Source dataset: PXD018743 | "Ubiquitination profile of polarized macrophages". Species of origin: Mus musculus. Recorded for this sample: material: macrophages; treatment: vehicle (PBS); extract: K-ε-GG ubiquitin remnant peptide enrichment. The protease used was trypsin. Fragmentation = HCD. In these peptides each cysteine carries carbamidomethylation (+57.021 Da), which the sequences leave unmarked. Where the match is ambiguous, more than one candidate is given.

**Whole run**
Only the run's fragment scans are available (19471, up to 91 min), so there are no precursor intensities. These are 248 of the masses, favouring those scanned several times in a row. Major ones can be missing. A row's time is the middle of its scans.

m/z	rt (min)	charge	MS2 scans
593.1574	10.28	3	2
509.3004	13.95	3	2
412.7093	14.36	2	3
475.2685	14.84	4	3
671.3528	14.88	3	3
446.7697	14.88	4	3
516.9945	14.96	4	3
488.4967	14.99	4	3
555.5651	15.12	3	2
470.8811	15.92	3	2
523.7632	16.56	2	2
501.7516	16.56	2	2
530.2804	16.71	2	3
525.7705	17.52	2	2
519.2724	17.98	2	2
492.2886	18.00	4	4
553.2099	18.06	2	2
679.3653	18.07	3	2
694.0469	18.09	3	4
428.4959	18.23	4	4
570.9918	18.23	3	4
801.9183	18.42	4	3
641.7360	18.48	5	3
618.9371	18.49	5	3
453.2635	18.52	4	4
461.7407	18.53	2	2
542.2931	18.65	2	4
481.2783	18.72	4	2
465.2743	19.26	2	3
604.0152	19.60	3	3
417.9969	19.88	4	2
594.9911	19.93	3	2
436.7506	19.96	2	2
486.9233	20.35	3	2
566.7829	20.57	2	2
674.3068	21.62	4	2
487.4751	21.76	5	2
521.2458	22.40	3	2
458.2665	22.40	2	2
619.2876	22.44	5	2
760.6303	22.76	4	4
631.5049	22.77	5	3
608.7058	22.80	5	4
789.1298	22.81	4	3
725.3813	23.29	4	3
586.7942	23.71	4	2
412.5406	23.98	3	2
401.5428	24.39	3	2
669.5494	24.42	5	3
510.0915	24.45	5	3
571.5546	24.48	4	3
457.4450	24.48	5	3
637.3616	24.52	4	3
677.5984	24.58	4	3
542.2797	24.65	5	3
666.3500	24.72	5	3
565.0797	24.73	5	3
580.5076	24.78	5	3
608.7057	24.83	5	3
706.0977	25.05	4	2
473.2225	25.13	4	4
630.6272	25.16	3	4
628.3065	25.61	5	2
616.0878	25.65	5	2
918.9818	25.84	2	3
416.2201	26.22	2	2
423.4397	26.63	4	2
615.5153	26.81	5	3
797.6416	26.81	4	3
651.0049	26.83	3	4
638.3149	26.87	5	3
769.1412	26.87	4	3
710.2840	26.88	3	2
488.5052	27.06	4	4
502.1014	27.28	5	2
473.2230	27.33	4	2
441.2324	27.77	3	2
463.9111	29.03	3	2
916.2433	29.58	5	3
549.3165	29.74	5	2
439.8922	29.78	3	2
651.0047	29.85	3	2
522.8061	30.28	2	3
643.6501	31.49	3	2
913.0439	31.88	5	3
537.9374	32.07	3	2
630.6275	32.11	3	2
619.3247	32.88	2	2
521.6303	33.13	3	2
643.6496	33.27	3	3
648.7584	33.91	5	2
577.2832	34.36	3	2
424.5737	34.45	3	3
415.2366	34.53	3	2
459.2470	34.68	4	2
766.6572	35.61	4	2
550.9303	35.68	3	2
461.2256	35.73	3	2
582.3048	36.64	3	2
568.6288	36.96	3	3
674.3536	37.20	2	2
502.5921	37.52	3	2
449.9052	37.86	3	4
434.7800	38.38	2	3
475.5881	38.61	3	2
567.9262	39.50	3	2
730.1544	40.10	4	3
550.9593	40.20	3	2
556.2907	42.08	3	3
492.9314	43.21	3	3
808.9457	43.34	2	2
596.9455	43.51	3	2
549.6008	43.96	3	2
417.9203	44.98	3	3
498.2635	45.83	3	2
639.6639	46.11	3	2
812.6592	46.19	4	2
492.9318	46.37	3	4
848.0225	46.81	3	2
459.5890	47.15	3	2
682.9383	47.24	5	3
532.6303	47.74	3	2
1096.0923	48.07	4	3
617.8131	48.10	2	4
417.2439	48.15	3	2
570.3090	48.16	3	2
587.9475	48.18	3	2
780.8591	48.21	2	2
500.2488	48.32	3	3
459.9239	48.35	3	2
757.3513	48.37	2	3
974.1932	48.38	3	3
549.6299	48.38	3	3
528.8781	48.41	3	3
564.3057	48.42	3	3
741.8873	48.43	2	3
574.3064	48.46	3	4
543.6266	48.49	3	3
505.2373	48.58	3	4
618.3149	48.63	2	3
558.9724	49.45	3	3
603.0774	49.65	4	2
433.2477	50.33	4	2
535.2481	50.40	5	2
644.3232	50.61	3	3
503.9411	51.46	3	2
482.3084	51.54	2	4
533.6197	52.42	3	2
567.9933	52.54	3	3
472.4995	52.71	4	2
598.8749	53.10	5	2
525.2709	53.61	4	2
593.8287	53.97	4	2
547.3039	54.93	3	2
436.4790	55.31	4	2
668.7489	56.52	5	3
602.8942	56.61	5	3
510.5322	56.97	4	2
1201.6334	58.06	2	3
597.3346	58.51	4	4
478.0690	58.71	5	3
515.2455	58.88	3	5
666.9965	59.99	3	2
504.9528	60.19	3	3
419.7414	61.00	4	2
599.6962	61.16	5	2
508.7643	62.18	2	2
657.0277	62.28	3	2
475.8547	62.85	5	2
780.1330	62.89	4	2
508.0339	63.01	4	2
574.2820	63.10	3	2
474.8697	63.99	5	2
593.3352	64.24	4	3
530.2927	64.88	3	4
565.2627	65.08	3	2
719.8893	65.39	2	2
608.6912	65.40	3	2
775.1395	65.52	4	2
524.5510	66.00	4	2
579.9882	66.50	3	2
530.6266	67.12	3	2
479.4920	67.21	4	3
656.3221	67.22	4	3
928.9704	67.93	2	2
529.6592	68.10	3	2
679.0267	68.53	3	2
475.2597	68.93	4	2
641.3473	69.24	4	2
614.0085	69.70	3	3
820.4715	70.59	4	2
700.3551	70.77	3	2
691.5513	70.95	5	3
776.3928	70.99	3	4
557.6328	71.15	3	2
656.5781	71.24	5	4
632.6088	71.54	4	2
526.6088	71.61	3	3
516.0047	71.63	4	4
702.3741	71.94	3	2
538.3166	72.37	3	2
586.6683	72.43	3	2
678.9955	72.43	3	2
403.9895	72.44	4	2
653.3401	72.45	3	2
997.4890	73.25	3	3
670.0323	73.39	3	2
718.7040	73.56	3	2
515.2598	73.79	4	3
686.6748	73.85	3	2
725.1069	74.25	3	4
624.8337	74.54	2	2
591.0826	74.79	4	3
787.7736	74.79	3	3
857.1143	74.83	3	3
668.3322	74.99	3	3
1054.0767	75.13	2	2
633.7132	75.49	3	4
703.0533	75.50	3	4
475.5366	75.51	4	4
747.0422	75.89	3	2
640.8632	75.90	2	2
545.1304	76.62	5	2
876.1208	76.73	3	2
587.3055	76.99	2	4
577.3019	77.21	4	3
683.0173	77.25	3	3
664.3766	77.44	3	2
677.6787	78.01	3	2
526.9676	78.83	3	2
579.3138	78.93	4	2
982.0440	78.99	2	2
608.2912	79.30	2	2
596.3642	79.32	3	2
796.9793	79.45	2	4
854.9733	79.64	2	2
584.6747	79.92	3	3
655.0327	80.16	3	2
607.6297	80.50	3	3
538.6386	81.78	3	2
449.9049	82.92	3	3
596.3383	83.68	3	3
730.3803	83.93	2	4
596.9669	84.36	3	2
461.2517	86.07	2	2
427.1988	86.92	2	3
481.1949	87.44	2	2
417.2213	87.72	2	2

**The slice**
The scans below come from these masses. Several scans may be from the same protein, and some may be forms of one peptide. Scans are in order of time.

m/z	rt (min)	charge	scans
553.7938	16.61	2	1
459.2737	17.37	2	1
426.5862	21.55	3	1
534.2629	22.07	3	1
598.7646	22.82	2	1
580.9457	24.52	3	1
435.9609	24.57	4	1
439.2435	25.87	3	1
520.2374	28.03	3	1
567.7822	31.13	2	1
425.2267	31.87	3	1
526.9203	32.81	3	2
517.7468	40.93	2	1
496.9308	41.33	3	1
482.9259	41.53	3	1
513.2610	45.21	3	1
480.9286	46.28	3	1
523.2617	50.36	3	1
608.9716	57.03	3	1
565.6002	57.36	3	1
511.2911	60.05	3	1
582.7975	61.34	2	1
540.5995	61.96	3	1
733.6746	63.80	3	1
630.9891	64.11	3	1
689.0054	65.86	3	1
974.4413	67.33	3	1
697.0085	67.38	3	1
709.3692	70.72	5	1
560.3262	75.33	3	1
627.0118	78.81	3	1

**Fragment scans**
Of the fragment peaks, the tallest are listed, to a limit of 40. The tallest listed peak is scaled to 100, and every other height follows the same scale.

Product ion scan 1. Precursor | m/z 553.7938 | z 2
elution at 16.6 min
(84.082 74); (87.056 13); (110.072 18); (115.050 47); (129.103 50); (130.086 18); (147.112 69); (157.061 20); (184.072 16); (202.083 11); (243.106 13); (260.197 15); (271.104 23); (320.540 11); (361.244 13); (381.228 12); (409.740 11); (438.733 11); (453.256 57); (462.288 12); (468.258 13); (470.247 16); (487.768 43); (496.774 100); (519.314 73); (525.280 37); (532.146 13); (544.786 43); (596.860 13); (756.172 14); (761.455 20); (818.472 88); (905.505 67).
Interpreted peaks: 147.112 = y1 | 260.197 = y2 | 361.244 = y3 | 462.288 = y4 | 519.314 = y5 | 761.455 = y6 | 381.228 = y6²⁺ | 818.472 = y7 | 409.740 = y7²⁺ | 905.505 = y8 | 453.256 = y8²⁺ | 496.774 = y9²⁺ | 525.280 = y10²⁺ | 115.050 = b2 | 202.083 = b3 | 129.103 = y1-H2O | 130.086 = y1-NH3 | 487.768 = y9-H2O²⁺ | 184.072 = b3-H2O | 271.104 = b4-H2O | 87.056 = a2 | 544.786 = p-H2O²⁺ | 84.082 = imm K-NH3
Sequence: GGSSGK[GG]GTTLK (prob. 99%)
From: 2'-5'-oligoadenylate synthase 1A (Oas1a, P11928)

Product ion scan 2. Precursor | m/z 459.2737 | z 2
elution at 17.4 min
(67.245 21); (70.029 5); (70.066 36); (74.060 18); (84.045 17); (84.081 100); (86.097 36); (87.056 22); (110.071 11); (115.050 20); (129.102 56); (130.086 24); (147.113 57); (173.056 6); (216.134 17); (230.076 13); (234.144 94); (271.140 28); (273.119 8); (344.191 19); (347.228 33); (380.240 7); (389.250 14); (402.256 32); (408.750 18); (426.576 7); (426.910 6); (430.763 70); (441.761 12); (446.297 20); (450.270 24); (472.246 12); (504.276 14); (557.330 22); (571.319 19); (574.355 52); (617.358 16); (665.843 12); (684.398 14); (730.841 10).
Interpreted peaks: 147.113 = y1 | 234.144 = y2 | 347.228 = y3 | 446.297 = y4 | 574.355 = y5 | 408.750 = y6²⁺ | 344.191 = b2 | 472.246 = b3 | 571.319 = b4 | 684.398 = b5 | 129.102 = y1-H2O | 130.086 = y1-NH3 | 216.134 = y2-H2O | 557.330 = y5-NH3 | 74.060 = a1 | 450.270 = p-H2O²⁺ | 84.045 = imm Q-NH3 | 84.081 = imm K-NH3 | 86.097 = imm L/I
Sequence: TK[GG]QVISK (prob. 99%)
From: Squalene synthase (Fdft1, P53798)

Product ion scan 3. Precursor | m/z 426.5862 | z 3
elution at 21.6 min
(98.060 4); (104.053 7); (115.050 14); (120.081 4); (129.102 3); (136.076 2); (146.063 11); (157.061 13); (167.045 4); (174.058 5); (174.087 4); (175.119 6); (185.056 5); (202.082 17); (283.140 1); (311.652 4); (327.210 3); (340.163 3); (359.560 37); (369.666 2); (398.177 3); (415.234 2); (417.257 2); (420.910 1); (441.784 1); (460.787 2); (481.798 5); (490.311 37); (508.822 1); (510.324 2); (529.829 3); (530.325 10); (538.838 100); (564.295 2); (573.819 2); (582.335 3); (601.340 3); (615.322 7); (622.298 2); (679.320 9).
Interpreted peaks: 175.119 = y1 | 441.784 = y6²⁺ | 490.311 = y7²⁺ | 327.210 = y7³⁺ | 538.838 = y8²⁺ | 359.560 = y8³⁺ | 202.082 = b2 | 481.798 = y7-NH3²⁺ | 530.325 = y8-NH3²⁺ | 185.056 = b2-NH3 | 174.087 = a2 | 420.910 = p-NH3³⁺
Sequence: SNPPLK[GG]RPVR (prob. 90%)
From: Regulator of MON1-CCZ1 complex (Rmc1, Q8VC42)

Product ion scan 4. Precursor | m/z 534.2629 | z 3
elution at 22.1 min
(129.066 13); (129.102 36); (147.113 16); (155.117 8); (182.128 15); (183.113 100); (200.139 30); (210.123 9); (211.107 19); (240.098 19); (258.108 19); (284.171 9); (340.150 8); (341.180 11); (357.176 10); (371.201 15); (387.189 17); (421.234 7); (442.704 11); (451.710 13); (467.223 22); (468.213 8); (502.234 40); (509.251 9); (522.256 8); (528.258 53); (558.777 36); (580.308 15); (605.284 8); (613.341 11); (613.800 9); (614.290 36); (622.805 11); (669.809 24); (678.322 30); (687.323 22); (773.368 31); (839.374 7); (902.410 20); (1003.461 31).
Interpreted peaks: 147.113 = y1 | 284.171 = y2 | 371.201 = y3 | 613.341 = y4 | 773.368 = y5 | 387.189 = y5²⁺ | 902.410 = y6 | 451.710 = y6²⁺ | 1003.461 = y7 | 502.234 = y7²⁺ | 558.777 = y8²⁺ | 622.805 = y9²⁺ | 687.323 = y10²⁺ | 357.176 = b3 | 129.102 = y1-H2O | 442.704 = y6-H2O²⁺ | 613.800 = y9-H2O²⁺ | 614.290 = y9-NH3²⁺ | 678.322 = y10-H2O²⁺ | 210.123 = b2-H2O | 211.107 = b2-NH3 | 340.150 = b3-NH3 | 467.223 = b4-H2O | 468.213 = b4-NH3 | 580.308 = b5-H2O | 200.139 = a2 | 528.258 = p-H2O³⁺ | 240.098 = int EQ-H2O | 258.108 = int EQ
Sequence: QVEQLTECK[GG]SHK (prob. 99%)
From: Gamma-parvin (Parvg, Q9ERD8)

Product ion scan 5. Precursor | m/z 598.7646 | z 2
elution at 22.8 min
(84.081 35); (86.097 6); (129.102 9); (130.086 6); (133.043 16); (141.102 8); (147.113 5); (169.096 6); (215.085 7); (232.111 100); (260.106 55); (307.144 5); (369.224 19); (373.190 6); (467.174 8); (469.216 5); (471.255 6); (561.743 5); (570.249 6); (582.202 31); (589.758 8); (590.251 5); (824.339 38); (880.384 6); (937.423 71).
Interpreted peaks: 147.113 = y1 | 307.144 = y2 | 467.174 = y3 | 582.202 = y4 | 824.339 = y5 | 937.423 = y6 | 469.216 = y6²⁺ | 260.106 = b2 | 373.190 = b3 | 129.102 = y1-H2O | 130.086 = y1-NH3 | 133.043 = a1 | 232.111 = a2 | 589.758 = p-H2O²⁺ | 590.251 = p-NH3²⁺ | 471.255 = int LK[GG]D | 84.081 = imm K-NH3 | 86.097 = imm L/I
Sequence: CVLK[GG]DCCK (prob. 99%)
From: Dynactin subunit 5 (Dctn5, Q9QZB9)

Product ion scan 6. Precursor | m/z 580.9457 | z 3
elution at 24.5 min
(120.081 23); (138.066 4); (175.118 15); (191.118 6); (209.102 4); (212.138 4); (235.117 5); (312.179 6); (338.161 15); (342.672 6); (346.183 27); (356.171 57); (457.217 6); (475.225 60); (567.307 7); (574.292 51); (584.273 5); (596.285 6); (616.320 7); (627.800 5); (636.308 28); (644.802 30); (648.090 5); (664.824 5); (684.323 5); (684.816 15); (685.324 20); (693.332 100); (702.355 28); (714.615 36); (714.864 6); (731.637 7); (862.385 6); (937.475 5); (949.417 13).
Interpreted peaks: 175.118 = y1 | 346.183 = y3 | 475.225 = y4 | 574.292 = y5 | 702.355 = y6 | 862.385 = y7 | 949.417 = y8 | 596.285 = y9²⁺ | 644.802 = y10²⁺ | 693.332 = y11²⁺ | 356.171 = b3 | 584.273 = b9²⁺ | 457.217 = y4-H2O | 685.324 = y6-NH3 | 342.672 = y6-H2O²⁺ | 684.323 = y11-H2O²⁺ | 684.816 = y11-NH3²⁺ | 338.161 = b3-H2O | 191.118 = a2 | 209.102 = int AH | 235.117 = int HP | 120.081 = imm F
Sequence: FAHPPK[GG]SCQVENGR (prob. 99%)
From: Muscleblind-like protein 2 (Mbnl2, Q8C181)

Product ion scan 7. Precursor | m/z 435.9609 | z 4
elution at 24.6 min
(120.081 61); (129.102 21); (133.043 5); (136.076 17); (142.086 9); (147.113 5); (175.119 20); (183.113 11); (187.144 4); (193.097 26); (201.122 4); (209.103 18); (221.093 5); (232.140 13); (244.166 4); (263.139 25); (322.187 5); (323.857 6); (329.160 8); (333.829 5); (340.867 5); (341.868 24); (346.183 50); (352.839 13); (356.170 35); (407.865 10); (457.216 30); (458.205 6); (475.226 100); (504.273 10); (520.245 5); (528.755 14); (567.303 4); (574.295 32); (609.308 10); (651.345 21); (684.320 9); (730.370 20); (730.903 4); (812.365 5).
Same neutral mass as scan 6, in a different charge state and at about the same time. Shared peaks include that scan's b3, y1, y3, y4 and y5.
Interpreted peaks: 175.119 = y1 | 232.140 = y2 | 346.183 = y3 | 475.226 = y4 | 574.295 = y5 | 356.170 = b3 | 520.245 = b8²⁺ | 329.160 = y3-NH3 | 457.216 = y4-H2O | 209.103 = int AH | 120.081 = imm F | 133.043 = imm C(cam)
Sequence: FAHPPK[GG]SCQVENGR (prob. 99%)
From: Muscleblind-like protein 2 (Mbnl2, Q8C181)

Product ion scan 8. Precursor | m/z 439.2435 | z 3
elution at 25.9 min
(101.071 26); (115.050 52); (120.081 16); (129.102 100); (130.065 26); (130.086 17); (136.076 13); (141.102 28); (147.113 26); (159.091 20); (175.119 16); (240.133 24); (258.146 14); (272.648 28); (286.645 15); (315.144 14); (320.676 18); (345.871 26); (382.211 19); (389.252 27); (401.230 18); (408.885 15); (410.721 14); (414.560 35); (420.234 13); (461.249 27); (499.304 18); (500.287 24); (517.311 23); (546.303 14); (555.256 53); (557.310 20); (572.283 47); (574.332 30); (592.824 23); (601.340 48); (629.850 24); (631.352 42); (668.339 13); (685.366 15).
Interpreted peaks: 147.113 = y1 | 574.332 = y4 | 601.340 = y9²⁺ | 401.230 = y9³⁺ | 129.102 = y1-H2O | 130.086 = y1-NH3 | 557.310 = y4-NH3 | 685.366 = y5-NH3 | 592.824 = y9-NH3²⁺ | 101.071 = imm Q | 159.091 = imm W
Sequence: NSILWQK[GG]ANK (prob. 35%); alternatively other (prob. 65%)
From: Titin (Ttn, A2ASS6), if the peptide is right

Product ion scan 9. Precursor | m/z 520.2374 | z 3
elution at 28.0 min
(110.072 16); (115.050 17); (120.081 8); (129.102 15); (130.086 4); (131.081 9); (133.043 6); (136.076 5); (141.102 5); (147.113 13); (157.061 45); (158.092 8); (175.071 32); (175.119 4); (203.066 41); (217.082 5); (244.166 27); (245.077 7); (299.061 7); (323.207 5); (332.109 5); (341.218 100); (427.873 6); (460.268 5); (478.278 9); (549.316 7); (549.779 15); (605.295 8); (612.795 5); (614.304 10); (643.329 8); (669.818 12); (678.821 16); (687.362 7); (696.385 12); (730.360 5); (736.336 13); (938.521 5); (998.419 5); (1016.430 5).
Interpreted peaks: 147.113 = y1 | 244.166 = y2 | 341.218 = y3 | 478.278 = y4 | 549.316 = y5 | 696.385 = y6 | 938.521 = y7 | 549.779 = y8²⁺ | 614.304 = y9²⁺ | 678.821 = y10²⁺ | 736.336 = y11²⁺ | 203.066 = b2 | 332.109 = b3 | 129.102 = y1-H2O | 130.086 = y1-NH3 | 323.207 = y3-H2O | 460.268 = y4-H2O | 605.295 = y9-H2O²⁺ | 669.818 = y10-H2O²⁺ | 175.071 = a2 | 217.082 = int DE-CO | 245.077 = int DE | 110.072 = imm H | 120.081 = imm F | 133.043 = imm C(cam)
Sequence: SDEECK[GG]FAHPPK (prob. 99%)
From: Muscleblind-like protein 2 (Mbnl2, Q8C181)

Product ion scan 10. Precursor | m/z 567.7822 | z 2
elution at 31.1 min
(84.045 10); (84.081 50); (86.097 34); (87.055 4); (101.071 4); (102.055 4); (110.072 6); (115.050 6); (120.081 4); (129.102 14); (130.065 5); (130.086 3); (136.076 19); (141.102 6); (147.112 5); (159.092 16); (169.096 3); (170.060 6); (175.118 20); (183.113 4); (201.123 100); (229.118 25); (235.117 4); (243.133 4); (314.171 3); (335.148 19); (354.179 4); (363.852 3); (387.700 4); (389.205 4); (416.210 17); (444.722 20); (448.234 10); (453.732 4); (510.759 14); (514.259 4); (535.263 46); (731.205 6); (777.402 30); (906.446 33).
Interpreted peaks: 175.118 = y1 | 335.148 = y2 | 448.234 = y3 | 535.263 = y4 | 777.402 = y5 | 389.205 = y5²⁺ | 906.446 = y6 | 453.732 = y6²⁺ | 229.118 = b2 | 444.722 = y6-H2O²⁺ | 201.123 = a2 | 243.133 = int IE | 84.045 = imm E-H2O | 86.097 = imm L/I | 102.055 = imm E
Sequence: DIEK[GG]SICR (prob. 99%)
From: Annexin A11 (Anxa11, P97384)

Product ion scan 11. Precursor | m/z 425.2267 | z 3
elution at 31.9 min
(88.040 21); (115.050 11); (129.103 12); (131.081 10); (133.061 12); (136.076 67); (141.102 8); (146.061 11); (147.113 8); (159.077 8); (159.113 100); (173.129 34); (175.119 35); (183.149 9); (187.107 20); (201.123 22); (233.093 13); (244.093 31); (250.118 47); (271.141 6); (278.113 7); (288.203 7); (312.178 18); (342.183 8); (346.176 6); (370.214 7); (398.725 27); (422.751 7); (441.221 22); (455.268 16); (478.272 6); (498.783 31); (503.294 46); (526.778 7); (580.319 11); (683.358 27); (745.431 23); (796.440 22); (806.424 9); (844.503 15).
Interpreted peaks: 175.119 = y1 | 312.178 = y2 | 441.221 = y3 | 683.358 = y4 | 342.183 = y4²⁺ | 796.440 = y5 | 398.725 = y5²⁺ | 455.268 = y6²⁺ | 498.783 = y7²⁺ | 580.319 = y8²⁺ | 278.113 = b2 | 250.118 = a2 | 173.129 = int SL-CO | 201.123 = int SL | 136.076 = imm Y
Sequence: NYSLLK[GG]EHR (prob. 99%)
From: Serine/threonine-protein kinase Nek2 (Nek2, O35942)

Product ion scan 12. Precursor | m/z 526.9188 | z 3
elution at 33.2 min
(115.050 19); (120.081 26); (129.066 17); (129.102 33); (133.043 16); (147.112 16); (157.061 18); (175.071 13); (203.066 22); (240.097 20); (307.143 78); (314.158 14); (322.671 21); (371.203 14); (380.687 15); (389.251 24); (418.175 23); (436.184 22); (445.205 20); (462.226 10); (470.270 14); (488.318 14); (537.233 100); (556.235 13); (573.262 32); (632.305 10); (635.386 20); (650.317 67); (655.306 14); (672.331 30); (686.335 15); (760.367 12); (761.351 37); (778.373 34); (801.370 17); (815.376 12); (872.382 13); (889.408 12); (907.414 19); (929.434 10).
Interpreted peaks: 147.112 = y1 | 307.143 = y2 | 436.184 = y3 | 537.233 = y4 | 650.317 = y5 | 778.373 = y6 | 907.414 = y7 | 203.066 = b2 | 445.205 = b3 | 573.262 = b4 | 672.331 = b5 | 801.370 = b6 | 929.434 = b7 | 129.102 = y1-H2O | 418.175 = y3-H2O | 632.305 = y5-H2O | 760.367 = y6-H2O | 761.351 = y6-NH3 | 380.687 = y6-H2O²⁺ | 889.408 = y7-H2O | 556.235 = b4-NH3 | 655.306 = b5-NH3 | 175.071 = a2 | 371.203 = int K[GG]Q | 470.270 = int K[GG]QV | 133.043 = imm C(cam)
Sequence: SDK[GG]QVEQLTECK (prob. 99%)
From: Gamma-parvin (Parvg, Q9ERD8)

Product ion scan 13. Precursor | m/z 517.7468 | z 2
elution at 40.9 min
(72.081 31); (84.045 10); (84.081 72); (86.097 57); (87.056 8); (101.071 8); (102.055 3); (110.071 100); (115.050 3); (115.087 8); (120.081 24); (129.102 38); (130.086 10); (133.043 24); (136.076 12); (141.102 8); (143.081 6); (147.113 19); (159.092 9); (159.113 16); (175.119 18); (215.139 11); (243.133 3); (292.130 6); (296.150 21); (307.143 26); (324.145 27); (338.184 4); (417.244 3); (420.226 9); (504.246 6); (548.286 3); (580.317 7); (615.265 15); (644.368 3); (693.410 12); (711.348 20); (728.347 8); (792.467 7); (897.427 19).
Interpreted peaks: 147.113 = y1 | 307.143 = y2 | 420.226 = y3 | 548.286 = y4 | 711.348 = y5 | 897.427 = y6 | 324.145 = b2 | 615.265 = b4 | 728.347 = b5 | 129.102 = y1-H2O | 130.086 = y1-NH3 | 296.150 = a2 | 292.130 = int YQ | 84.045 = imm Q-NH3 | 84.081 = imm K-NH3 | 86.097 = imm L/I | 101.071 = imm Q | 110.071 = imm H | 133.043 = imm C(cam) | 136.076 = imm Y | 159.092 = imm W
Sequence: HWYQLCK (prob. 99%)
From: 2'-5'-oligoadenylate synthase 1A (Oas1a, P11928) (or a close relative)

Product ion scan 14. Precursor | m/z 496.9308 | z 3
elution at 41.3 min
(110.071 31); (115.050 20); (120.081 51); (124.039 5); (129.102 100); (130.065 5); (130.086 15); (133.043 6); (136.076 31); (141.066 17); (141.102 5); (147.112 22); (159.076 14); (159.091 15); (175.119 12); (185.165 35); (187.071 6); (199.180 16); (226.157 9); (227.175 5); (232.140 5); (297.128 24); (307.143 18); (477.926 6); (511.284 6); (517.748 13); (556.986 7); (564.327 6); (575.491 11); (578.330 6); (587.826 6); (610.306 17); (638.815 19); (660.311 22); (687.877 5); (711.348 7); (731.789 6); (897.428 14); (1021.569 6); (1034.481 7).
Relative to scan 13, this peptide measures about 454.29 Da heavier. Shared peaks include that scan's y1, y2, y5 and y6.
Interpreted peaks: 147.112 = y1 | 307.143 = y2 | 711.348 = y5 | 897.428 = y6 | 1034.481 = y7 | 517.748 = y7²⁺ | 638.815 = y8²⁺ | 129.102 = y1-H2O | 130.086 = y1-NH3 | 185.165 = a2 | 110.071 = imm H | 133.043 = imm C(cam) | 136.076 = imm Y | 159.091 = imm W
Sequence: LVK[GG]HWYQLCK (prob. 99%)
From: 2'-5'-oligoadenylate synthase 1A (Oas1a, P11928) (or a close relative)

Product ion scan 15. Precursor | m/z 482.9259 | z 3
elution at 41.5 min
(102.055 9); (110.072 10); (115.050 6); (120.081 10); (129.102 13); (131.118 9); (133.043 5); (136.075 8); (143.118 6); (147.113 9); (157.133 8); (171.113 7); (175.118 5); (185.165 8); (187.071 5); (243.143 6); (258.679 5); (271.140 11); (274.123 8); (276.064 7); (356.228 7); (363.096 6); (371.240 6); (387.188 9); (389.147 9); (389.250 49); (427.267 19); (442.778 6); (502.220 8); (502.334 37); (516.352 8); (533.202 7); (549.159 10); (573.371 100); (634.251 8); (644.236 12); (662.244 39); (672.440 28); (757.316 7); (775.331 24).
Interpreted peaks: 147.113 = y1 | 389.250 = y2 | 502.334 = y3 | 573.371 = y4 | 672.440 = y5 | 274.123 = b2 | 389.147 = b3 | 533.202 = b5 | 662.244 = b6 | 775.331 = b7 | 129.102 = y1-H2O | 371.240 = y2-H2O | 644.236 = b6-H2O | 757.316 = b7-H2O | 634.251 = a6 | 143.118 = int VA-CO | 171.113 = int VA | 187.071 = int GE | 276.064 = int CD | 356.228 = int IK[GG] | 363.096 = int CDS | 387.188 = int SGEL | 427.267 = int AIK[GG] | 102.055 = imm E | 133.043 = imm C(cam)
Sequence: LCDSGELVAIK[GG]K (prob. 99%)
From: Glycogen synthase kinase-3 beta (Gsk3b, Q9WV60)

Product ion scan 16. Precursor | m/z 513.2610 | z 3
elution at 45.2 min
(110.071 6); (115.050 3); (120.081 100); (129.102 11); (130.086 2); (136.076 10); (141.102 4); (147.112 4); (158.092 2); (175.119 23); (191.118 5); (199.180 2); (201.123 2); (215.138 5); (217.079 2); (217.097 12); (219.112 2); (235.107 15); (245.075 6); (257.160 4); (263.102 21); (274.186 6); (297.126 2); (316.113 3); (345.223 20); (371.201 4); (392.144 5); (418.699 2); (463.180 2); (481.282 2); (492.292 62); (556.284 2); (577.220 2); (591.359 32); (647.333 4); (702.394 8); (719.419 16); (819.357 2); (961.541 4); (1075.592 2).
Interpreted peaks: 175.119 = y1 | 274.186 = y2 | 345.223 = y3 | 492.292 = y4 | 591.359 = y5 | 719.419 = y6 | 481.282 = y7²⁺ | 1075.592 = y8 | 263.102 = b2 | 392.144 = b3 | 463.180 = b4 | 577.220 = b5 | 819.357 = b6 | 158.092 = y1-NH3 | 257.160 = y2-NH3 | 702.394 = y6-NH3 | 235.107 = a2 | 191.118 = int FA-CO | 217.079 = int DE-CO | 219.112 = int FA | 245.075 = int DE | 316.113 = int DEA | 371.201 = int K[GG]Q | 556.284 = int ANK[GG]Q | 120.081 = imm F
Sequence: FDEANK[GG]QVFAVR (prob. 99%)
From: Regulator of MON1-CCZ1 complex (Rmc1, Q8VC42)

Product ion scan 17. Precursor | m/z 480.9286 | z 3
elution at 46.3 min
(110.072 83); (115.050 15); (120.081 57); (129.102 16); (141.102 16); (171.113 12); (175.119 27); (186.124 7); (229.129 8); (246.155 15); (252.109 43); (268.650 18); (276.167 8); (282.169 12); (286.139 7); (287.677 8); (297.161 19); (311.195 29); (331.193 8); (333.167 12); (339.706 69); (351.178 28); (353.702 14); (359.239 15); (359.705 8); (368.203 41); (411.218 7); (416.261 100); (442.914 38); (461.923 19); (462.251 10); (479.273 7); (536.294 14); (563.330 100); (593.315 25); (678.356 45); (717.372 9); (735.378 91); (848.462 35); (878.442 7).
Interpreted peaks: 175.119 = y1 | 246.155 = y2 | 359.239 = y3 | 416.261 = y4 | 563.330 = y5 | 282.169 = y5²⁺ | 678.356 = y6 | 735.378 = y7 | 848.462 = y8 | 252.109 = b2 | 351.178 = b3 | 593.315 = b4 | 297.161 = b4²⁺ | 353.702 = b5²⁺ | 878.442 = b7 | 229.129 = y2-NH3 | 717.372 = y7-H2O | 333.167 = b3-H2O | 171.113 = int LG | 286.139 = int LGD | 110.072 = imm H | 120.081 = imm F
Sequence: HNVK[GG]LGDFGLAR (prob. 99%)
From: Serine/threonine-protein kinase Nek2 (Nek2, O35942)

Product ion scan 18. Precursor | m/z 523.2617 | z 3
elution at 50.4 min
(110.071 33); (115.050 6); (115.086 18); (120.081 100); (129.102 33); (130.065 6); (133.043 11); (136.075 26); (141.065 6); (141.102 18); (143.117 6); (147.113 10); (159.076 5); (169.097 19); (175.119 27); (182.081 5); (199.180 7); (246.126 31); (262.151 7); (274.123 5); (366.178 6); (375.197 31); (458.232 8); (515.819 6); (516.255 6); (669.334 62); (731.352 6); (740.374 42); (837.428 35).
Interpreted peaks: 175.119 = y1 | 375.197 = y3 | 669.334 = y5 | 740.374 = y6 | 837.428 = y7 | 274.123 = b2 | 516.255 = b3 | 731.352 = b5 | 366.178 = b5²⁺ | 133.043 = a1 | 246.126 = a2 | 141.102 = int PA-CO | 169.097 = int PA | 458.232 = int K[GG]NT | 120.081 = imm F
Sequence: CLK[GG]NTPAFFAER (prob. 99%)
From: Annexin A11 (Anxa11, P97384)

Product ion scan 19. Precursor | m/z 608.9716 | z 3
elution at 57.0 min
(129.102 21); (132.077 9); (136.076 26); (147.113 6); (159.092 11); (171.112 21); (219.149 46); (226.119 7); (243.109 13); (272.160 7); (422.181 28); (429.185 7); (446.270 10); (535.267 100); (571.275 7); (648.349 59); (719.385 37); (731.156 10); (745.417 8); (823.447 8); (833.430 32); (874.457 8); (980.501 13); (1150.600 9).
Interpreted peaks: 422.181 = y3 | 535.267 = y4 | 648.349 = y5 | 719.385 = y6 | 833.430 = y7 | 980.501 = y8 | 571.275 = y14³⁺ | 171.112 = b2 | 272.160 = b3
Sequence: LGTDESK[GG]FNAILCSR (prob. 90%)
From: Annexin A11 (Anxa11, P97384)

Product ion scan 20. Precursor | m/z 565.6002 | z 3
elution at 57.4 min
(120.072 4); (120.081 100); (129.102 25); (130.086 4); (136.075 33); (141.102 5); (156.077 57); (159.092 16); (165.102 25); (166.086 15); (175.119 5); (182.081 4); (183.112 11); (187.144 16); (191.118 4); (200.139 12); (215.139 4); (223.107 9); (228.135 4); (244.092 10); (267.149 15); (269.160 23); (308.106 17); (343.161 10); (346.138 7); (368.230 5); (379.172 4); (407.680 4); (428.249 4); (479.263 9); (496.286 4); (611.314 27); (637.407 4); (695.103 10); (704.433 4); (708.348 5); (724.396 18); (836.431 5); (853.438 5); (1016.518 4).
Interpreted peaks: 156.077 = y1 | 269.160 = y2 | 368.230 = y3 | 496.286 = y4 | 611.314 = y5 | 724.396 = y6 | 853.438 = y7 | 308.106 = b2 | 479.263 = y4-NH3 | 200.139 = int QV-CO | 228.135 = int QV | 244.092 = int DQ | 343.161 = int DQV | 120.081 = imm F | 136.075 = imm Y
Sequence: FCEK[GG]YELDQVLH (prob. 99%)
From: Inactive rhomboid protein 2 (Rhbdf2, Q80WQ6)

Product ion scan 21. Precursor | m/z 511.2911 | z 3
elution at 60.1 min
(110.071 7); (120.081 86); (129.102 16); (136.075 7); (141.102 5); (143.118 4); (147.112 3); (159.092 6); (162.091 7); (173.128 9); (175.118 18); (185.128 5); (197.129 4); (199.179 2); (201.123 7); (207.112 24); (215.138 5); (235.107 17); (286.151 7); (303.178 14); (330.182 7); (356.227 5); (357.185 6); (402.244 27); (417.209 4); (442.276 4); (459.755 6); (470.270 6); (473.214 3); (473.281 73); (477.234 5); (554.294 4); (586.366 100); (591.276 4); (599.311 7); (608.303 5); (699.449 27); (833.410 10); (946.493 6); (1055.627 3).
Interpreted peaks: 175.118 = y1 | 303.178 = y2 | 402.244 = y3 | 473.281 = y4 | 586.366 = y5 | 699.449 = y6 | 1055.627 = y8 | 235.107 = b2 | 477.234 = b4 | 591.276 = b5 | 833.410 = b6 | 417.209 = b6²⁺ | 946.493 = b7 | 286.151 = y2-NH3 | 330.182 = b3-H2O | 207.112 = a2 | 173.128 = int SL-CO | 185.128 = int LA | 201.123 = int SL | 356.227 = int K[GG]I | 357.185 = int NK[GG] | 470.270 = int NK[GG]I | 599.311 = int LENK[GG] | 120.081 = imm F
Sequence: FSLENK[GG]ILAVQR (prob. 99%)
From: Regulator of MON1-CCZ1 complex (Rmc1, Q8VC42)

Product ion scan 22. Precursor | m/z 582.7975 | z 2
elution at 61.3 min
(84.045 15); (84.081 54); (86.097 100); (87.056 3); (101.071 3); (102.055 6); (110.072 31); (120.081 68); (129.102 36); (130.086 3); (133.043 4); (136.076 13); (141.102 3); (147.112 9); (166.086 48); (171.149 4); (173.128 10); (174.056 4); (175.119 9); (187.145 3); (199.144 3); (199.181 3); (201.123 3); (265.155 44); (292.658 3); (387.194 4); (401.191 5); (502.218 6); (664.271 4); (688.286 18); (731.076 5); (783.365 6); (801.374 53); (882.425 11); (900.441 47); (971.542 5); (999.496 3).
Interpreted peaks: 166.086 = y1 | 265.155 = y2 | 387.194 = b3 | 502.218 = b4 | 688.286 = b6 | 801.374 = b7 | 401.191 = b7²⁺ | 900.441 = b8 | 783.365 = b7-H2O | 882.425 = b8-H2O | 171.149 = int VV-CO | 199.144 = int VV | 86.097 = imm L/I | 120.081 = imm F
Sequence: GK[GG]SDADLVVF (prob. 99%)
From: 2'-5'-oligoadenylate synthase 1A (Oas1a, P11928)

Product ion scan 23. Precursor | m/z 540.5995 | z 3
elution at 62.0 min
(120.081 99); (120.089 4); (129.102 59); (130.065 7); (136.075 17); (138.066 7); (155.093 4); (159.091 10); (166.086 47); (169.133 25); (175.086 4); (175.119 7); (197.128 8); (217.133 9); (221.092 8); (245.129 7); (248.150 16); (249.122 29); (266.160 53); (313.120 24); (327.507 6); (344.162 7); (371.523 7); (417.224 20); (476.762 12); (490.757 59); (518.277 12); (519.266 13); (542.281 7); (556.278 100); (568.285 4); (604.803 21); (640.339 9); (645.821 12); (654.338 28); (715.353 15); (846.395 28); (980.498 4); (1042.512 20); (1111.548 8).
Interpreted peaks: 166.086 = y1 | 313.120 = y2 | 266.160 = b2 | 417.224 = b7²⁺ | 980.498 = b8 | 490.757 = b8²⁺ | 1111.548 = b9 | 556.278 = b9²⁺ | 604.803 = b10²⁺ | 654.338 = b11²⁺ | 249.122 = y2-CH4SO | 248.150 = b2-H2O | 645.821 = b11-NH3²⁺ | 519.266 = p-CH4SO³⁺ | 169.133 = int PV-CO | 197.128 = int PV | 217.133 = int PF-CO | 245.129 = int PF | 344.162 = int PVM[Oxidation] | 568.285 = int PFVSH | 715.353 = int PFVSHF | 120.081 = imm F
Sequence: HKPFVSHFMPVM[Oxidation]F (prob. 99%)
From: Elongation factor Tu, mitochondrial (Tufm, Q8BFR5)

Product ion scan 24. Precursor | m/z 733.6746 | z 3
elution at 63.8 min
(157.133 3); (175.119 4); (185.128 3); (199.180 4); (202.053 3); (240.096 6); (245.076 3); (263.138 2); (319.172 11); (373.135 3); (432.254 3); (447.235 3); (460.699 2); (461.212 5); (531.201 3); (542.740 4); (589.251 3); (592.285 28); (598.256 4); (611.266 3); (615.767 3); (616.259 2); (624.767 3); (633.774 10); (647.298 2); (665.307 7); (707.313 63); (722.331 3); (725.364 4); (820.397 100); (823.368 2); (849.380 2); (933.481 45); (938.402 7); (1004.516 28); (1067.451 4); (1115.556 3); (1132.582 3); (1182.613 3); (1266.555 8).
Interpreted peaks: 175.119 = y1 | 319.172 = y3 | 432.254 = y4 | 592.285 = y5 | 707.313 = y6 | 820.397 = y7 | 933.481 = y8 | 1004.516 = y9 | 1132.582 = y10 | 461.212 = b3 | 665.307 = b5 | 722.331 = b6 | 823.368 = b7 | 938.402 = b8 | 1067.451 = b9 | 598.256 = b10²⁺ | 1266.555 = b11 | 633.774 = b11²⁺ | 1115.556 = y10-NH3 | 647.298 = b5-H2O | 460.699 = b8-H2O²⁺ | 589.251 = b10-H2O²⁺ | 624.767 = b11-H2O²⁺ | 157.133 = int AI-CO | 185.128 = int AI | 245.076 = int DE | 373.135 = int DEQ | 447.235 = int K[GG]GF
Sequence: AM[Oxidation]K[GG]GFGTDEQAIIDCLGSR (prob. 99%)
From: Annexin A11 (Anxa11, P97384)

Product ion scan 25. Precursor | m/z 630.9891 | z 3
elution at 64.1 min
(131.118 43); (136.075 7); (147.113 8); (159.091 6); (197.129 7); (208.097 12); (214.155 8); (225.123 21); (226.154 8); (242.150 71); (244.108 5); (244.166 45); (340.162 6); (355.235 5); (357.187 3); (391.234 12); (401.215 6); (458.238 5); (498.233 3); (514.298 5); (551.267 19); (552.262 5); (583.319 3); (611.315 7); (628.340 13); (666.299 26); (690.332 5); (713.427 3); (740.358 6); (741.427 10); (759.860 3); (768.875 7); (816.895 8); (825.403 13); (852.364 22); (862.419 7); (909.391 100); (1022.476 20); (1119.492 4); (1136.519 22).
Interpreted peaks: 147.113 = y1 | 244.166 = y2 | 391.234 = y3 | 551.267 = y4 | 666.299 = y5 | 852.364 = y6 | 909.391 = y7 | 1022.476 = y8 | 1136.519 = y9 | 740.358 = y11²⁺ | 768.875 = y12²⁺ | 825.403 = y13²⁺ | 242.150 = b2 | 355.235 = b3 | 226.154 = y2-H2O | 1119.492 = y9-NH3 | 759.860 = y12-H2O²⁺ | 816.895 = y13-NH3²⁺ | 225.123 = b2-NH3 | 214.155 = a2 | 244.108 = int GW | 357.187 = int K[GG]N | 401.215 = int GTK[GG] | 458.238 = int TK[GG]N | 514.298 = int LGTK[GG] | 159.091 = imm W
Sequence: LQLGTK[GG]NIGWDCFPK (prob. 99%)
From: Membrane-spanning 4-domains, subfamily A, member 7 (Ms4a7, E9Q9V5)

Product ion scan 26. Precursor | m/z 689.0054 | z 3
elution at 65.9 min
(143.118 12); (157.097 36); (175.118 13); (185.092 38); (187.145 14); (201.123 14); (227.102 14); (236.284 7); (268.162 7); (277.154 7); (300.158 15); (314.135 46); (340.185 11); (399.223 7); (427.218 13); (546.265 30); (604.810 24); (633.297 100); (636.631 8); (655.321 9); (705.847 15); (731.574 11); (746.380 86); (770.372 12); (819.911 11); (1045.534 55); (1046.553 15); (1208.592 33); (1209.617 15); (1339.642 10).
Interpreted peaks: 175.118 = y1 | 546.265 = y4 | 633.297 = y5 | 746.380 = y6 | 1045.534 = y8 | 1208.592 = y9 | 604.810 = y9²⁺ | 1339.642 = y10 | 705.847 = y11²⁺ | 770.372 = y12²⁺ | 819.911 = y13²⁺ | 185.092 = b2 | 314.135 = b3 | 427.218 = b4 | 655.321 = b6 | 157.097 = a2 | 399.223 = a4 | 201.123 = int LS | 227.102 = int PE | 300.158 = int VEA | 340.185 = int PEL
Sequence: SPELVEAMYGK[GG]LSNQER (prob. 99%)
From: Ataxin-10 (Atxn10, P28658)

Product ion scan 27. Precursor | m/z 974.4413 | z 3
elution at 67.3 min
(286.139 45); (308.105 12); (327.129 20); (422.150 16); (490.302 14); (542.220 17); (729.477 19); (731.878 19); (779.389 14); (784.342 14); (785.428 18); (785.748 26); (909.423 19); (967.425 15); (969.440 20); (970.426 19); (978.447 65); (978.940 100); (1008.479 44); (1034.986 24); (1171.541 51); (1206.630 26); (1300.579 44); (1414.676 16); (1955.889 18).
Interpreted peaks: 490.302 = y3 | 1008.479 = y7 | 1171.541 = y8 | 1300.579 = y9 | 286.139 = b3 | 967.425 = b8 | 969.440 = y15-NH3²⁺ | 327.129 = int PDN | 422.150 = int FCN | 542.220 = int PDNSQ
Sequence: AVDFCNFIPDNSQLEYTQECK[GG]TK (prob. 80%); alternatively AVDFCNFIPDNSQLEYTQECKTK[GG] (prob. 10%)
The fragments leave the site open.
From: Regulator of MON1-CCZ1 complex (Rmc1, Q8VC42)

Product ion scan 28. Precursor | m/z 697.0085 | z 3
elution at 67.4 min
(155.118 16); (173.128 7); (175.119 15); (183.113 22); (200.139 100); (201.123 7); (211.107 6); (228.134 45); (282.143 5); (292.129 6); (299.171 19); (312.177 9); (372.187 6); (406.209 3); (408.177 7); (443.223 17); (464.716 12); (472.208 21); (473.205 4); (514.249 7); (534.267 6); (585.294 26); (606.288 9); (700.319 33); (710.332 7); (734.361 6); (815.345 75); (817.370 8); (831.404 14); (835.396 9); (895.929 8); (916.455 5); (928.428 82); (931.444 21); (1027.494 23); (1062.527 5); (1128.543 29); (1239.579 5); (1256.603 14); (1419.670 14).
Interpreted peaks: 175.119 = y1 | 312.177 = y2 | 472.208 = y3 | 585.294 = y4 | 700.319 = y5 | 815.345 = y6 | 408.177 = y6²⁺ | 928.428 = y7 | 464.716 = y7²⁺ | 1027.494 = y8 | 514.249 = y8²⁺ | 1128.543 = y9 | 1256.603 = y10 | 1419.670 = y11 | 710.332 = y11²⁺ | 831.404 = y12²⁺ | 895.929 = y13²⁺ | 931.444 = y14²⁺ | 228.134 = b2 | 299.171 = b3 | 1062.527 = b8 | 1239.579 = y10-NH3 | 211.107 = b2-NH3 | 282.143 = b3-NH3 | 200.139 = a2 | 173.128 = int TV-CO | 183.113 = int TV-H2O | 201.123 = int TV | 292.129 = int YQ | 372.187 = int EK[GG] | 406.209 = int K[GG]Y | 443.223 = int AEK[GG] | 534.267 = int K[GG]YQ | 606.288 = int AEK[GG]Y
Sequence: NLAEK[GG]YQTVIDDICHR (prob. 99%)
From: Squalene synthase (Fdft1, P53798)

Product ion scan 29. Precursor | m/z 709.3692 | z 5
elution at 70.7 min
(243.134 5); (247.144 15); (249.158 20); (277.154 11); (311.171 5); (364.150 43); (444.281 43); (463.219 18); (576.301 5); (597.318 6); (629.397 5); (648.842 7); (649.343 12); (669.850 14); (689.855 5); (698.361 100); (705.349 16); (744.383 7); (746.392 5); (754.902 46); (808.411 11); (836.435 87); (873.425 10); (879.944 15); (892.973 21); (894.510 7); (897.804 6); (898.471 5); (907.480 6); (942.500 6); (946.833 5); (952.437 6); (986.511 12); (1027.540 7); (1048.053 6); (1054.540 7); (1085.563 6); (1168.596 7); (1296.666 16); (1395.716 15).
Interpreted peaks: 444.281 = y4 | 629.397 = y6 | 894.510 = y8 | 1054.540 = y9 | 1168.596 = y10 | 669.850 = y12²⁺ | 1395.716 = y13 | 698.361 = y13²⁺ | 754.902 = y14²⁺ | 836.435 = y15²⁺ | 892.973 = y16²⁺ | 942.500 = y17²⁺ | 1048.053 = y19²⁺ | 897.804 = y24³⁺ | 946.833 = y25³⁺ | 1027.540 = y27³⁺ | 364.150 = b3 | 463.219 = b4 | 576.301 = b5 | 705.349 = b6 | 879.944 = b15²⁺ | 689.855 = y13-NH3²⁺ | 746.392 = y14-NH3²⁺ | 243.134 = int LE | 247.144 = int FV | 249.158 = int IY-CO | 277.154 = int IY | 311.171 = int PNV | 597.318 = int PRPVM[Oxidation]
Sequence: TDFVLEFPRPVM[Oxidation]PNVIYIGGINCHQGKPLSK (prob. 99%)
From: UDP-glucuronosyltransferase 1A7 (Ugt1a7, Q6ZQM8)

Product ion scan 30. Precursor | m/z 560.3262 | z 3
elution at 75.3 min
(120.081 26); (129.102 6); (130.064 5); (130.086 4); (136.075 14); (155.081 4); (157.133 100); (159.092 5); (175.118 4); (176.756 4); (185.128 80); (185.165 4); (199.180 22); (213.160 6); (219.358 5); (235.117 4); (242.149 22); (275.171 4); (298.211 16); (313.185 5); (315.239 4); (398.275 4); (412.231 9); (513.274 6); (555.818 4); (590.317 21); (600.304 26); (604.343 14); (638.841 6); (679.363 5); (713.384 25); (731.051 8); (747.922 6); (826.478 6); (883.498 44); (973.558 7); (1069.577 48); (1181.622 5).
Interpreted peaks: 275.171 = y2 | 412.231 = y3 | 513.274 = y4 | 600.304 = y5 | 713.384 = y6 | 826.478 = y7 | 883.498 = y8 | 1069.577 = y9 | 747.922 = y13²⁺ | 185.128 = b2 | 298.211 = b3 | 129.102 = y1-H2O | 130.086 = y1-NH3 | 590.317 = y10-H2O²⁺ | 157.133 = a2 | 242.149 = int LQ | 313.185 = int ALQ | 159.092 = imm W
Sequence: ALLALQWGLLSTHQK (prob. 99%)
From: Hydroxyacylglutathione hydrolase-like protein (Haghl, Q9DB32)

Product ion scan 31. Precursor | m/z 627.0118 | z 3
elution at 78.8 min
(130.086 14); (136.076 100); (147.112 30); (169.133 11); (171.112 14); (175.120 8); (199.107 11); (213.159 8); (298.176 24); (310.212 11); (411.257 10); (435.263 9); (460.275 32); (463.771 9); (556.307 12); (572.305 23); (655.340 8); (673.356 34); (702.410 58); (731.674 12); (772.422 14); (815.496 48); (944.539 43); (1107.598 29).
Interpreted peaks: 147.112 = y1 | 460.275 = y4 | 702.410 = y5 | 815.496 = y6 | 944.539 = y7 | 1107.598 = y8 | 199.107 = b2 | 298.176 = b3 | 411.257 = b4 | 673.356 = b6 | 772.422 = b7 | 130.086 = y1-NH3 | 463.771 = y7-H2O²⁺ | 655.340 = b6-H2O | 171.112 = a2 | 213.159 = int VL | 310.212 = int PVL | 556.307 = int IK[GG]EA | 572.305 = int PVLFD | 136.076 = imm Y
Sequence: TPVLFDVYEIK[GG]EAIK (prob. 99%)
From: Annexin A11 (Anxa11, P97384)

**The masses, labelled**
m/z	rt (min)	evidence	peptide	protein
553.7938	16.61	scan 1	GGSSGK[GG]GTTLK	Oas1a
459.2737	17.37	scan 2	TK[GG]QVISK	Fdft1
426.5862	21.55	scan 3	SNPPLK[GG]RPVR	Rmc1
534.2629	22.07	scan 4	QVEQLTECK[GG]SHK	Parvg
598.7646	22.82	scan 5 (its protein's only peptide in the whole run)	CVLK[GG]DCCK	Dctn5 (rests on one peptide)
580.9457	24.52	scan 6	FAHPPK[GG]SCQVENGR	Mbnl2
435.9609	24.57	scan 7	FAHPPK[GG]SCQVENGR	Mbnl2
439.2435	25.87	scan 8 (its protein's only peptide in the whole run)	NSILWQK[GG]ANK (only a guess)	Ttn, if the peptide is right (rests on one peptide)
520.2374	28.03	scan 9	SDEECK[GG]FAHPPK	Mbnl2
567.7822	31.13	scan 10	DIEK[GG]SICR	Anxa11
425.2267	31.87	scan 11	NYSLLK[GG]EHR	Nek2
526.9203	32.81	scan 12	SDK[GG]QVEQLTECK	Parvg
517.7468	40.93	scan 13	HWYQLCK	Oas1a (or a close relative)
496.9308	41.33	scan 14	LVK[GG]HWYQLCK	Oas1a (or a close relative)
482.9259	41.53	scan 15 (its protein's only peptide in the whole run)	LCDSGELVAIK[GG]K	Gsk3b (rests on one peptide)
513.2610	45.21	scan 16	FDEANK[GG]QVFAVR	Rmc1
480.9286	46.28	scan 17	HNVK[GG]LGDFGLAR	Nek2
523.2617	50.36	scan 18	CLK[GG]NTPAFFAER	Anxa11
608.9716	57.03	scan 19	LGTDESK[GG]FNAILCSR	Anxa11
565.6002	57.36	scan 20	FCEK[GG]YELDQVLH	Rhbdf2
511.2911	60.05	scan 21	FSLENK[GG]ILAVQR	Rmc1
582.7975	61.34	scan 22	GK[GG]SDADLVVF	Oas1a
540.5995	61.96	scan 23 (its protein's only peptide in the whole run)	HKPFVSHFMPVM[Oxidation]F	Tufm (rests on one peptide)
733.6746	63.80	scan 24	AM[Oxidation]K[GG]GFGTDEQAIIDCLGSR	Anxa11
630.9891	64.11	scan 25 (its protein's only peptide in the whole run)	LQLGTK[GG]NIGWDCFPK	Ms4a7 (rests on one peptide)
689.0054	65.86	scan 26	SPELVEAMYGK[GG]LSNQER	Atxn10
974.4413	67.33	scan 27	AVDFCNFIPDNSQLEYTQECK[GG]TK (site uncertain)	Rmc1
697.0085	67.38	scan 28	NLAEK[GG]YQTVIDDICHR	Fdft1
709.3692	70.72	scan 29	TDFVLEFPRPVM[Oxidation]PNVIYIGGINCHQGKPLSK	Ugt1a7
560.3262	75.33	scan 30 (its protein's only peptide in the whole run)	ALLALQWGLLSTHQK	Haghl (rests on one peptide)
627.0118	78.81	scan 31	TPVLFDVYEIK[GG]EAIK	Anxa11

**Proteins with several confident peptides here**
- Scans 1, 13, 14 and 22: 4 peptides of 2'-5'-oligoadenylate synthase 1A (Oas1a, P11928). These scans cover residues 62-82 and 212-221 of its 367 residues. 2 of the peptides could also come from a close relative.
- Scans 2 and 28: 2 peptides of Squalene synthase (Fdft1, P53798). These scans cover residues 134-149 and 359-365 of its 416 residues.
- Scans 3, 16, 21 and 27: 4 peptides of Regulator of MON1-CCZ1 complex (Rmc1, Q8VC42). These scans cover residues 28-39, 72-83, 87-109 and 441-450 of its 657 residues.
- Scans 4 and 12: 2 peptides of Gamma-parvin (Parvg, Q9ERD8). These scans cover residues 176-190 of its 331 residues.
- Scans 6, 7 and 9: 2 peptides of Muscleblind-like protein 2 (Mbnl2, Q8C181). These scans cover residues 30-49 of its 373 residues.
- Scans 10, 18, 19, 24 and 31: 5 peptides of Annexin A11 (Anxa11, P97384). These scans cover residues 210-228, 270-284, 370-384, 403-410 and 426-437 of its 503 residues.
- Scans 11 and 17: 2 peptides of Serine/threonine-protein kinase Nek2 (Nek2, O35942). These scans cover residues 153-164 and 354-362 of its 443 residues.